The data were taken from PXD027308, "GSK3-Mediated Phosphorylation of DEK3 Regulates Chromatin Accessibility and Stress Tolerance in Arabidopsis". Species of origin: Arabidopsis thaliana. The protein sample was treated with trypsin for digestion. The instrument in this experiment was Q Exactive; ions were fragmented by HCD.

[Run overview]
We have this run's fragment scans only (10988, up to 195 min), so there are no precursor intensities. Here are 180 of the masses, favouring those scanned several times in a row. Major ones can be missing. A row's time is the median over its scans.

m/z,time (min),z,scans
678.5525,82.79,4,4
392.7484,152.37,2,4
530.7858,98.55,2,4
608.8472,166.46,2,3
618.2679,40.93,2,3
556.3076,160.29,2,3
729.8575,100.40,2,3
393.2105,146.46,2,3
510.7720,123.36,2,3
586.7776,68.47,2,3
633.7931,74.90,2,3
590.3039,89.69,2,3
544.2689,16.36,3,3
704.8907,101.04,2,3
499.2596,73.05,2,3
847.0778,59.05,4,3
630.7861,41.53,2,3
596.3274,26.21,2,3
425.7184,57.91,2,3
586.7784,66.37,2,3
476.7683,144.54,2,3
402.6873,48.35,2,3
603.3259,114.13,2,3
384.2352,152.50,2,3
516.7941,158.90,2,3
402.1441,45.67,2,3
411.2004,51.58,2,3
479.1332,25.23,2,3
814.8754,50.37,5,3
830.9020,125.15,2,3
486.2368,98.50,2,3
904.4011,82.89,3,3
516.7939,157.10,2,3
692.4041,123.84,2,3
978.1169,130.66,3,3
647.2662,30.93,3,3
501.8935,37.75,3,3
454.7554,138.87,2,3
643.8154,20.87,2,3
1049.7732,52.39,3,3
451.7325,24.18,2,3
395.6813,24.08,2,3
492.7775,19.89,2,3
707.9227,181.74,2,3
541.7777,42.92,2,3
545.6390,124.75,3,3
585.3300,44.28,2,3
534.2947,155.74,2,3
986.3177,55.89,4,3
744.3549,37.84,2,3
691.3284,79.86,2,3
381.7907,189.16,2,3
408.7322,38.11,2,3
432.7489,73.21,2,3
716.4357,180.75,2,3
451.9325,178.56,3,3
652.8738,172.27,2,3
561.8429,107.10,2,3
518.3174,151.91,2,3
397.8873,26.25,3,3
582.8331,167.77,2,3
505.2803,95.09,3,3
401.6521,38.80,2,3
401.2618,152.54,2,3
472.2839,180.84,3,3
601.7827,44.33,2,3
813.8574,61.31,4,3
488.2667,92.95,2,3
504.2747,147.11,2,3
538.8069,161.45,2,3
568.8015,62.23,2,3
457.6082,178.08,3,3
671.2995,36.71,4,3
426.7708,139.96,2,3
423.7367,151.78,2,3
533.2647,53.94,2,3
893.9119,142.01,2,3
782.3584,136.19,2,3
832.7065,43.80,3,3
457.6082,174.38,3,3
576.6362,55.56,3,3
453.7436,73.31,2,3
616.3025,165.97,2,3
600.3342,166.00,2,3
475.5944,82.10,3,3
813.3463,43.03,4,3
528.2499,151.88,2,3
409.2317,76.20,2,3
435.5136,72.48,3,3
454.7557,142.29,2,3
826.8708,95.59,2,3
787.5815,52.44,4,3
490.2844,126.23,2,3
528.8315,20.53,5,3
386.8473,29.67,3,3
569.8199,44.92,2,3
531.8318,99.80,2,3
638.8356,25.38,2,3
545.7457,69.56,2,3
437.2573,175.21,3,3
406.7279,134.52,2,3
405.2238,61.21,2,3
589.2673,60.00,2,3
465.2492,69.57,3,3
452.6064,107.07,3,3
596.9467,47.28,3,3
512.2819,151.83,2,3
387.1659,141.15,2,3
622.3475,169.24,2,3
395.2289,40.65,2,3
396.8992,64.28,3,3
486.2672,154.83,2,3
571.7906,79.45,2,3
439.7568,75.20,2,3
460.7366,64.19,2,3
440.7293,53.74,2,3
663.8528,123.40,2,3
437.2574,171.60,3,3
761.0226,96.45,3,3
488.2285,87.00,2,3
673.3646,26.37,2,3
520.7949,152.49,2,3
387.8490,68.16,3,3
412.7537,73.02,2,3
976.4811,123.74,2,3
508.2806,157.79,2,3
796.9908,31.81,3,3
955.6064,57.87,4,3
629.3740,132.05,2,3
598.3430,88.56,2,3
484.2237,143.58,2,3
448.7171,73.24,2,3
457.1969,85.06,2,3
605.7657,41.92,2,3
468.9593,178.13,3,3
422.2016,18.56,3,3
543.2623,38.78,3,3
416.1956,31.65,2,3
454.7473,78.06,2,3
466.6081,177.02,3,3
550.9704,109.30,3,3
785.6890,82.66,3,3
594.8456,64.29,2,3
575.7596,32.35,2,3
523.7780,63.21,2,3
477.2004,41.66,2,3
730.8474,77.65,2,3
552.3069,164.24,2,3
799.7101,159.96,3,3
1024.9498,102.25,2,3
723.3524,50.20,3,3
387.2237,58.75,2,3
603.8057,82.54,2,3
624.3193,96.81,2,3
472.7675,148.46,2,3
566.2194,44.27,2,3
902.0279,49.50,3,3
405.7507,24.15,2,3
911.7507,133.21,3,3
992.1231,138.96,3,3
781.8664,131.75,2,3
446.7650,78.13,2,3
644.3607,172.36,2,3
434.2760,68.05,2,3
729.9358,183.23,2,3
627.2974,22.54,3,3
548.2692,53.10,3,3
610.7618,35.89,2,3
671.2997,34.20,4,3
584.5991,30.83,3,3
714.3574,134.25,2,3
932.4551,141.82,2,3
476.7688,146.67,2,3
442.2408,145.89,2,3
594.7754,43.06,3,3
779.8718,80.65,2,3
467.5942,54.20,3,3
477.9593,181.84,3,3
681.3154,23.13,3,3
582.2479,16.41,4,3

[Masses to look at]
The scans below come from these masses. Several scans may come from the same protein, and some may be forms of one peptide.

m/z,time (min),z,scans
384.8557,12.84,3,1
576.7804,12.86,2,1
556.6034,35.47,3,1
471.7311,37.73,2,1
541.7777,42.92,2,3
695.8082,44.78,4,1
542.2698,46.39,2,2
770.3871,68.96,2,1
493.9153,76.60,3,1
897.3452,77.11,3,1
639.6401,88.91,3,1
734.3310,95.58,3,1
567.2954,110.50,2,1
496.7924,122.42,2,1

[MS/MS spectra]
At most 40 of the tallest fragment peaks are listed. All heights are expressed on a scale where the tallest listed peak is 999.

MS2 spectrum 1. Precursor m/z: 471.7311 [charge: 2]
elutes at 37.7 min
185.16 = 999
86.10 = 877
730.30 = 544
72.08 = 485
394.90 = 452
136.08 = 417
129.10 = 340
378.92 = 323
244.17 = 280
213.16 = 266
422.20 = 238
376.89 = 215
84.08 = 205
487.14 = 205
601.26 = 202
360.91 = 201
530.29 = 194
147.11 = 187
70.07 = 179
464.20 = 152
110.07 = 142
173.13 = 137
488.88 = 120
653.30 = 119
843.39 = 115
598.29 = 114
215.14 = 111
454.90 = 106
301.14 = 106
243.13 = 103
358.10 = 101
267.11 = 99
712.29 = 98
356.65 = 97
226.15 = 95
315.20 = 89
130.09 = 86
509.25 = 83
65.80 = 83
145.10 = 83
Possible peptides:
1) VIEHC[+45.9877]APK (confidence 90%)
Fragment assignments: a2 185.16, imm(L/I) 86.10, y6 730.30, imm(V) 72.08, y1-H2O 129.10, y2 244.17, b2 213.16, y7^2 422.20, imm(K-NH3) 84.08, int. EHC[+45.9877]A 487.14, y5 601.26, y1 147.11, imm(P) 70.07, y4 464.20, imm(H) 110.07, y7 843.39, int. IE-CO 215.14, y5^2 301.14, int. IE 243.13, int. HC[+45.9877]A 358.10, int. EH 267.11, y6-H2O 712.29, y6-H2O^2 356.65, y2-H2O 226.15, y3 315.20, y1-NH3 130.09

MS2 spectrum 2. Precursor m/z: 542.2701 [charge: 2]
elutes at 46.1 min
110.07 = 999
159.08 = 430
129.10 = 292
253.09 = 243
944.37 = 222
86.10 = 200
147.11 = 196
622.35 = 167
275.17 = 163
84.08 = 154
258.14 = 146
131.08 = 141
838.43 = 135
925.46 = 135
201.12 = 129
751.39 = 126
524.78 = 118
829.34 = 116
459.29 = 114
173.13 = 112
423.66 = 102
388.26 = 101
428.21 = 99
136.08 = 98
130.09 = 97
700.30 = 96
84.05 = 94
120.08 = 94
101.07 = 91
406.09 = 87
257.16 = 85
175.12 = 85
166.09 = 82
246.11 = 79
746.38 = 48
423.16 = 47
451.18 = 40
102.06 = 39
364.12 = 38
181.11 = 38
Possible peptides:
1) TGSSQ[+0.9840]YAIQK (confidence 99%)
Fragment assignments: b2 159.08, y1-H2O 129.10, imm(L/I) 86.10, y1 147.11, y5 622.35, y2 275.17, imm(K-NH3) 84.08, y2-NH3 258.14, a2 131.08, y7 838.43, y8 925.46, y6 751.39, y4 459.29, y3 388.26, imm(Y) 136.08, y1-NH3 130.09, imm(Q-NH3) 84.05, imm(Q) 101.07, y2-H2O 257.16, b3 246.11, int. SQ[+0.9840]YA 451.18

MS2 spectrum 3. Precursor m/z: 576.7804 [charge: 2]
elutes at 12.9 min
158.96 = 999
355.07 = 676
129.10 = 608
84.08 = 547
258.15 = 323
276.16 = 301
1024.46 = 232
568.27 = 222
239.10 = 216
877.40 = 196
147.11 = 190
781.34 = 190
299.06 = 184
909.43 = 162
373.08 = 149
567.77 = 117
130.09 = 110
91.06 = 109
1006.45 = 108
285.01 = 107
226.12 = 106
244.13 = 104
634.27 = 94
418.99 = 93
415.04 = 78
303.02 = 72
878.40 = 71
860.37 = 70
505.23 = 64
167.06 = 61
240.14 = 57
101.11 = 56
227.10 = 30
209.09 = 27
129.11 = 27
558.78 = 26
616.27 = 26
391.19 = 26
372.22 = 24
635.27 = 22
Possible peptides:
1) KDKFENDEK (confidence 99%)
Fragment assignments: y1-H2O 129.10, imm(K-NH3) 84.08, y2-H2O 258.15, y2 276.16, y8 1024.46, p-NH3^2 568.27, b7 877.40, y1 147.11, y6 781.34, y7 909.43, p-H2O^2 567.77, y1-NH3 130.09, b8 1006.45, b2-H2O 226.12, b2 244.13, y5 634.27, b7-NH3 860.37, y4 505.23, a1 101.11, b2-NH3 227.10, b3 372.22

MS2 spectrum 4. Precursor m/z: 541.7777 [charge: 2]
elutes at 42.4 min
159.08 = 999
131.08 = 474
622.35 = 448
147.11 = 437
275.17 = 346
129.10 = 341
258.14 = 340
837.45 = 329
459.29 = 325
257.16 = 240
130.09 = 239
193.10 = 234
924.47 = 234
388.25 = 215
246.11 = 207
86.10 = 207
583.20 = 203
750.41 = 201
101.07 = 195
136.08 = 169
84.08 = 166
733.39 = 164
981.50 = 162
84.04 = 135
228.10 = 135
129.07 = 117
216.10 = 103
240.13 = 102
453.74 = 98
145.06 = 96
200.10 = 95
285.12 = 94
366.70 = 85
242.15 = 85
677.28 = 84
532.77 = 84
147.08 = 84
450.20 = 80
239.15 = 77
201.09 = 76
Compared with scan 2, this peptide measures about 0.98 Da lighter. The peaks in common include that scan's b2, b3, y1, y2, y3, y4 and y5. Moved by the same mass: scan 2's y6 to 750.41, y7 to 837.45, y8 to 924.47.
Possible peptides:
1) TGSSQYAIQK (confidence 99%)
Fragment assignments: b2 159.08, a2 131.08, y5 622.35, y1 147.11, y2 275.17, y1-H2O 129.10, y2-NH3 258.14, y7 837.45, y4 459.29, y2-H2O 257.16, y1-NH3 130.09, y8 924.47, y3 388.25, b3 246.11, imm(L/I) 86.10, y6 750.41, imm(Q) 101.07, imm(Y) 136.08, imm(K-NH3) 84.08, y6-NH3 733.39, y9 981.50, imm(Q-NH3) 84.04, b3-H2O 228.10, int. SQ 216.10, y8-H2O^2 453.74, int. GS 145.06, int. IQ 242.15, b7-H2O 677.28, p-H2O^2 532.77, int. SQYA 450.20

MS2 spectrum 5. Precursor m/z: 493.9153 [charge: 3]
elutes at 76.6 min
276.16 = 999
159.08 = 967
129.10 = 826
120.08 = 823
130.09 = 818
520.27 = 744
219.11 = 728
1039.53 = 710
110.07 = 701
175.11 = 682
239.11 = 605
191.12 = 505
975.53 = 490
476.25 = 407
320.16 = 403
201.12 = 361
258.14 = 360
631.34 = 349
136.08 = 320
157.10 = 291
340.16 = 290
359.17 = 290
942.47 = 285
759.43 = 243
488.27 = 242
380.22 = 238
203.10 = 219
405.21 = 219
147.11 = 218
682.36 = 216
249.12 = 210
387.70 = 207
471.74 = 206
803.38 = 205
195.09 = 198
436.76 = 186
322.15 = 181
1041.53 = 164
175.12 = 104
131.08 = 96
Possible peptides:
1) TTTHPPYFQM[+15.9949]IK (confidence 90%)
Fragment assignments: a3 276.16, y1-H2O 129.10, imm(F) 120.08, y1-NH3 130.09, y8^2 520.27, y8 1039.53, imm(H) 110.07, a2 175.11, int. TH 239.11, y8-CH4SO 975.53, imm(Y) 136.08, int. TTH 340.16, y7 942.47, y8-CH4SO^2 488.27, b2 203.10, y1 147.11, y5 682.36, y7^2 471.74, int. TTH-H2O 322.15

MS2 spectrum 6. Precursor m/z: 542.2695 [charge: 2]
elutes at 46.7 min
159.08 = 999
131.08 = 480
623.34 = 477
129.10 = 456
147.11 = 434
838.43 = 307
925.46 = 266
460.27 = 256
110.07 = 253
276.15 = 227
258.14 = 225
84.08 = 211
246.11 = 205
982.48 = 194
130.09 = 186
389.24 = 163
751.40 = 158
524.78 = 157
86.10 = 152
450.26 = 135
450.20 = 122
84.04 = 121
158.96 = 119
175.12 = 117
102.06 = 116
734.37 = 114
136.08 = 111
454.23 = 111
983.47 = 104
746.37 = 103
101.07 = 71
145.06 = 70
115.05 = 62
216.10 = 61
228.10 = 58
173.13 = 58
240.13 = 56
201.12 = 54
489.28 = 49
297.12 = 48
The same precursor as scan 2. A modification may sit on another residue here, which would move the fragments between the two sites. Shared peaks include that scan's b2, b3, y1, y6, y7 and y8.
Possible peptides:
1) TGSSQYAIQ[+0.9840]K (confidence 99%)
Fragment assignments: b2 159.08, a2 131.08, y5 623.34, y1-H2O 129.10, y1 147.11, y7 838.43, y8 925.46, y4 460.27, y2 276.15, y2-H2O 258.14, imm(K-NH3) 84.08, b3 246.11, y9 982.48, y1-NH3 130.09, y3 389.24, y6 751.40, imm(L/I) 86.10, int. SQYA 450.20, imm(Q-NH3) 84.04, y6-NH3 734.37, imm(Y) 136.08, y8-H2O^2 454.23, imm(Q) 101.07, int. GS 145.06, int. SQ 216.10, b3-H2O 228.10

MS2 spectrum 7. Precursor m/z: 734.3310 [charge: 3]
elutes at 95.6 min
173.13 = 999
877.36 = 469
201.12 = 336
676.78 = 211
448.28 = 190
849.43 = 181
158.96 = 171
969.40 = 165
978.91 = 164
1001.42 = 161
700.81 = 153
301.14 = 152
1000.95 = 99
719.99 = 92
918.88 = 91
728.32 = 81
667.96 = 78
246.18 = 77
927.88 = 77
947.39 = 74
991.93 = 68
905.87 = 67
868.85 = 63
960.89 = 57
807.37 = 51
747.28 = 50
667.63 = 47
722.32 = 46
Possible peptides:
1) SIEEENVPTTVDSGAADTTVK with a calcium ion in place of two protons (+37.947 Da); the site is not settled (confidence 40%)
Fragment assignments: a2 173.13, b2 201.12, y4 448.28, y9 849.43, p-H2O^3 728.32, y19^3+i 667.96, y2 246.18, y19-H2O^2 991.93, y16^2 807.37, y19^3 667.63

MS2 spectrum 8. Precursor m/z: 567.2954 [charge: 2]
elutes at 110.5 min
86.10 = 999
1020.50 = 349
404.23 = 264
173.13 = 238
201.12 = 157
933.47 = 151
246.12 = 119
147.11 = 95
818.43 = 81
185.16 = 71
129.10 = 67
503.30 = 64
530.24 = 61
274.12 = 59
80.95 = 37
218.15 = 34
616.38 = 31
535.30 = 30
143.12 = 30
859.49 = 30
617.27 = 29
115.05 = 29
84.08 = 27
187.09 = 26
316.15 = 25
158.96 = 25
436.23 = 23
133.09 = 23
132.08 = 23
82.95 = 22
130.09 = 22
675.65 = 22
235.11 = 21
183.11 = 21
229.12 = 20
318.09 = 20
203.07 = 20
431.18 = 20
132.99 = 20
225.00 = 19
Possible peptides:
1) ISDSDLVWAK (confidence 99%)
Fragment assignments: imm(L/I) 86.10, y9 1020.50, y3 404.23, a2 173.13, b2 201.12, y8 933.47, y1 147.11, y7 818.43, y1-H2O 129.10, y4 503.30, y2 218.15, y5 616.38, imm(K-NH3) 84.08, b3 316.15, y1-NH3 130.09, b2-H2O 183.11, int. DL 229.12, int. DSD 318.09, int. SD 203.07, int. DSDL 431.18

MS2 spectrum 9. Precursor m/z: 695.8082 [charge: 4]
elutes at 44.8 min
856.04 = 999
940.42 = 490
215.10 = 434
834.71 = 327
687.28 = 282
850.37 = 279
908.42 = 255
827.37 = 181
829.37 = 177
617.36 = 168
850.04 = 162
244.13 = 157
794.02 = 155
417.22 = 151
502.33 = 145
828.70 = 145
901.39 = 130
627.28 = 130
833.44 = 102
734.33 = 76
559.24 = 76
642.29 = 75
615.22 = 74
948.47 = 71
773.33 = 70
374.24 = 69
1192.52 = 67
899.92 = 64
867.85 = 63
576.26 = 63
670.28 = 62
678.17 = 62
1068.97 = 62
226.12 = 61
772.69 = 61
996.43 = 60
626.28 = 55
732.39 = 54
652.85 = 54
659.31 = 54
Possible peptides:
1) DVGEDKEQPEADKM[+15.9949]DEDTDDKNLK (confidence 99%)
Fragment assignments: y22^3 856.04, y16^2 940.42, b2 215.10, y16-CH4SO^2 908.42, y14^2 827.37, y5 617.36, a3 244.13, y20^3 794.02, y7^2 417.22, y4 502.33, b8 901.39, y16^3 627.28, y7 833.44, y12^2 734.33, y22^4 642.29, y8 948.47, b7 773.33, y3 374.24, y10 1192.52, y11^2 670.28, y18^2 1068.97, int. QP 226.12, b6-H2O 626.28, y6 732.39

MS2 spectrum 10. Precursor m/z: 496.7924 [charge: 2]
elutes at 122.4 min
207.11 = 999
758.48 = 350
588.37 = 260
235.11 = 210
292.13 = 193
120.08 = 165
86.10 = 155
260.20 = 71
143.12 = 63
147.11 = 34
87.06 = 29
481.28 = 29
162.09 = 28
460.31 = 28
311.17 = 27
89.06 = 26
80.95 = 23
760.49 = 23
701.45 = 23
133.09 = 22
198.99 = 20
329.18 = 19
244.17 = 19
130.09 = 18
Possible peptides:
1) SFGIGASILK (confidence 99%)
Fragment assignments: a2 207.11, y8 758.48, y6 588.37, b2 235.11, b3 292.13, imm(F) 120.08, imm(L/I) 86.10, y2 260.20, y1 147.11, y4 460.31, y7 701.45, int. IGAS 329.18, y1-NH3 130.09

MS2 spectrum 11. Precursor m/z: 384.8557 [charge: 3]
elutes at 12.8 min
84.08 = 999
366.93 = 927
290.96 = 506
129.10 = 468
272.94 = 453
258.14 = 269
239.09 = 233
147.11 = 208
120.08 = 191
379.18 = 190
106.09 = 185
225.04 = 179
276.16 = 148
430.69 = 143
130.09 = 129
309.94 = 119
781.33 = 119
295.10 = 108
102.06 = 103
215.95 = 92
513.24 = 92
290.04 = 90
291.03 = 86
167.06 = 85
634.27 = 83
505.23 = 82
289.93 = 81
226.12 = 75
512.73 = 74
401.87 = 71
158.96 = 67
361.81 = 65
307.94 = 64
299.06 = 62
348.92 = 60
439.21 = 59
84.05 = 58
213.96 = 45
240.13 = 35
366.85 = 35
The same neutral mass as scan 3, at another charge and at about the same time. Recurring here: scan 3's y1, y2, y4, y5 and y6.
Possible peptides:
1) KDKFENDEK (confidence 99%)
Fragment assignments: imm(K-NH3) 84.08, y1-H2O 129.10, y2-H2O 258.14, y1 147.11, imm(F) 120.08, p-NH3^3 379.18, y2 276.16, b7-NH3^2 430.69, y1-NH3 130.09, y6 781.33, imm(E) 102.06, y8^2+i 513.24, y5 634.27, y4 505.23, b2-H2O 226.12, y8^2 512.73, b7^2 439.21, imm(E-H2O) 84.05

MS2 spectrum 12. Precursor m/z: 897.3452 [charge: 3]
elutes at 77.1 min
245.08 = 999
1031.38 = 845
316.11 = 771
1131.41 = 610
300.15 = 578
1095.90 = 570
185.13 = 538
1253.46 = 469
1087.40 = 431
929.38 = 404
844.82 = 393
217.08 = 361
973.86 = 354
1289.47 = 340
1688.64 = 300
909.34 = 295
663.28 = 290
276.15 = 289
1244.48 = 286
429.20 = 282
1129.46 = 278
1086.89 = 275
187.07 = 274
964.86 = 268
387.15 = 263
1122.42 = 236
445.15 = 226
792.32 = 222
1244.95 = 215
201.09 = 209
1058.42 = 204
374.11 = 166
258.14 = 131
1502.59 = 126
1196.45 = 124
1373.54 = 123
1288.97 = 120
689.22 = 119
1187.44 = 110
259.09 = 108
Possible peptides:
1) LADEAEDEEGEEEDAEHEEEEEK (confidence 99%)
Fragment assignments: int. DE 245.08, y17^2 1031.38, int. ADE 316.11, y19^2 1131.41, b3 300.15, y18^2 1095.90, b2 185.13, y21^2 1253.46, y18-NH3^2 1087.40, y7 929.38, y14^2 844.82, int. DE-CO 217.08, y16^2 973.86, y22^2+i 1289.47, y14 1688.64, y15^2 909.34, y5 663.28, y2 276.15, y10 1244.48, b4 429.20, y9 1129.46, y18-H2O^2 1086.89, int. AD 187.07, y16-H2O^2 964.86, int. ADEA 387.15, y19-H2O^2 1122.42, int. DEAE 445.15, y6 792.32, y21-NH3^2 1244.95, int. EA 201.09, y8 1058.42, y2-H2O 258.14, y12 1502.59, y11 1373.54, y22^2 1288.97, y20-NH3^2 1187.44, int. EE 259.09

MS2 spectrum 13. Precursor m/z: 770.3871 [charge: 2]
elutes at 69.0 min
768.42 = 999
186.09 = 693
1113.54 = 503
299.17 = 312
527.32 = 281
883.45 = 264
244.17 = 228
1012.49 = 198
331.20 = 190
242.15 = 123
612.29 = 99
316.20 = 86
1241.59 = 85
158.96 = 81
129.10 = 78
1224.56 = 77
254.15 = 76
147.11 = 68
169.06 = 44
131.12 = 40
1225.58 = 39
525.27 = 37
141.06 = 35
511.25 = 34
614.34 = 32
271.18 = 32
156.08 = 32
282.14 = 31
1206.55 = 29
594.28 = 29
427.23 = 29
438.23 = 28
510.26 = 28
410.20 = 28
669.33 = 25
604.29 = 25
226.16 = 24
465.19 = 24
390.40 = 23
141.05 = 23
Possible peptides:
1) ANLQTEDPGSPVSPK (confidence 99%)
Fragment assignments: y8 768.42, b2 186.09, y11 1113.54, b3 299.17, y5 527.32, y9 883.45, y2 244.17, y10 1012.49, y3 331.20, int. LQ 242.15, y12-H2O^2 612.29, y12 1241.59, y1-H2O 129.10, y12-NH3 1224.56, y1 147.11, b2-NH3 169.06, int. PGSPVS 525.27, b5-NH3 511.25, y6 614.34, a3 271.18, b3-NH3 282.14, b4 427.23, int. PGSPV 438.23, b5-H2O 510.26, b4-NH3 410.20, y13-NH3^2 669.33, y2-H2O 226.16

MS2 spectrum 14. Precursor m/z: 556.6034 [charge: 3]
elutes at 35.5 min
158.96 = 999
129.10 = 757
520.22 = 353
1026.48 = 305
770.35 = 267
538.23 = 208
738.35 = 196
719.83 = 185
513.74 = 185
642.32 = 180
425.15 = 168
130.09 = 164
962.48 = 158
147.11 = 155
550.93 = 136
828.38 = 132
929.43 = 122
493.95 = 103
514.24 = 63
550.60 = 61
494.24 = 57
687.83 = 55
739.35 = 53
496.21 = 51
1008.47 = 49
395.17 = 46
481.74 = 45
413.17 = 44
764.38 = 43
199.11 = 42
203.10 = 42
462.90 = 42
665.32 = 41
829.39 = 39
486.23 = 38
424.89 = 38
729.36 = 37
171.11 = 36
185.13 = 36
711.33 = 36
Possible peptides:
1) KTTSSHPTYEEM[+15.9949]IK (confidence 99%)
Fragment assignments: y1-H2O 129.10, y8 1026.48, y13^2 770.35, y13-CH4SO^2 738.35, y12^2 719.83, y8^2 513.74, b6 642.32, y1-NH3 130.09, y8-CH4SO 962.48, y1 147.11, p-NH3^3 550.93, y6 828.38, y7 929.43, p-H2O^3 550.60, y12-CH4SO^2 687.83, y8-H2O 1008.47, y8-CH4SO^2 481.74, y6-CH4SO 764.38, y5 665.32

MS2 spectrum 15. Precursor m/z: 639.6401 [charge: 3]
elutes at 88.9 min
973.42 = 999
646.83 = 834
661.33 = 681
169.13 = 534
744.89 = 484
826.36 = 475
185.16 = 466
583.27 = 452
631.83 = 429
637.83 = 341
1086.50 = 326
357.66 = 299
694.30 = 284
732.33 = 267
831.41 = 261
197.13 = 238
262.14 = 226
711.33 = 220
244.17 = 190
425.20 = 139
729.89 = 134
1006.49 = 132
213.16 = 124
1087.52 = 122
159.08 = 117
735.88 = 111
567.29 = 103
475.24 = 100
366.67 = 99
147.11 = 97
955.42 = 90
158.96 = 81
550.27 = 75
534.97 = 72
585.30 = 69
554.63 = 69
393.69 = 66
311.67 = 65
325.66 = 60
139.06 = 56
Possible peptides:
1) EKVNNM[+15.9949]VLFDQGTYDK (confidence 99%)
Fragment assignments: y8 973.42, y7 826.36, int. VL-CO 185.16, y5 583.27, y9 1086.50, b6-H2O^2 357.66, y6-NH3 694.30, b6 732.33, b7 831.41, y2 262.14, y6 711.33, y3 425.20, int. VL 213.16, int. GT 159.08, b5-H2O 567.29, b6^2 366.67, y1 147.11, y8-H2O 955.42, b5 585.30

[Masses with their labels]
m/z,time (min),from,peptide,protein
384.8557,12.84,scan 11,KDKFENDEK,RPS31
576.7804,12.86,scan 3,KDKFENDEK,RPS31
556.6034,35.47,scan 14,KTTSSHPTYEEM[+15.9949]IK,At2g30620
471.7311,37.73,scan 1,VIEHC[+45.9877]APK,PDS5A
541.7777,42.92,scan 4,TGSSQYAIQK,At2g30620 (or a close relative)
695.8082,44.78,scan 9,DVGEDKEQPEADKM[+15.9949]DEDTDDKNLK,DEK4
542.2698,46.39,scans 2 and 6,TGSSQYAIQ[+0.9840]K,At2g30620 (or a close relative)
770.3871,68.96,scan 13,ANLQTEDPGSPVSPK,PDP2
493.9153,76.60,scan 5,TTTHPPYFQM[+15.9949]IK,hypothetical protein (A0A178VX64)
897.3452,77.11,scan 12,LADEAEDEEGEEEDAEHEEEEEK,DEK4
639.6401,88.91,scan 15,EKVNNM[+15.9949]VLFDQGTYDK,RPS25B
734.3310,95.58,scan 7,"SIEEENVPTTVDSGAADTTVK and a calcium ion in place of two protons (+37.947 Da), position not fixed by the fragments (only a guess)","At2g30620, if the peptide is right"
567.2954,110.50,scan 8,ISDSDLVWAK,PDP2
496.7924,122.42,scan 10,SFGIGASILK,PDP2

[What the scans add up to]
- Scans 2, 4, 6 and 14: 2 peptides of Histone H1.2 (At2g30620, P26569). These scans cover residues 57-70 and 80-89 of its 273 residues. 1 of the peptides could also come from a close relative. Scan 7 may belong here too.
- Scans 8, 10 and 13: 3 peptides of PWWP domain-containing protein 2 (PDP2, Q9SF36). These scans cover residues 197-206, 513-527 and 548-557 of its 726 residues.
- Scans 9 and 12: 2 peptides of DEK domain-containing chromatin-associated protein 4 (DEK4, F4K4Y5). These scans cover residues 84-107 and 742-764 of its 778 residues.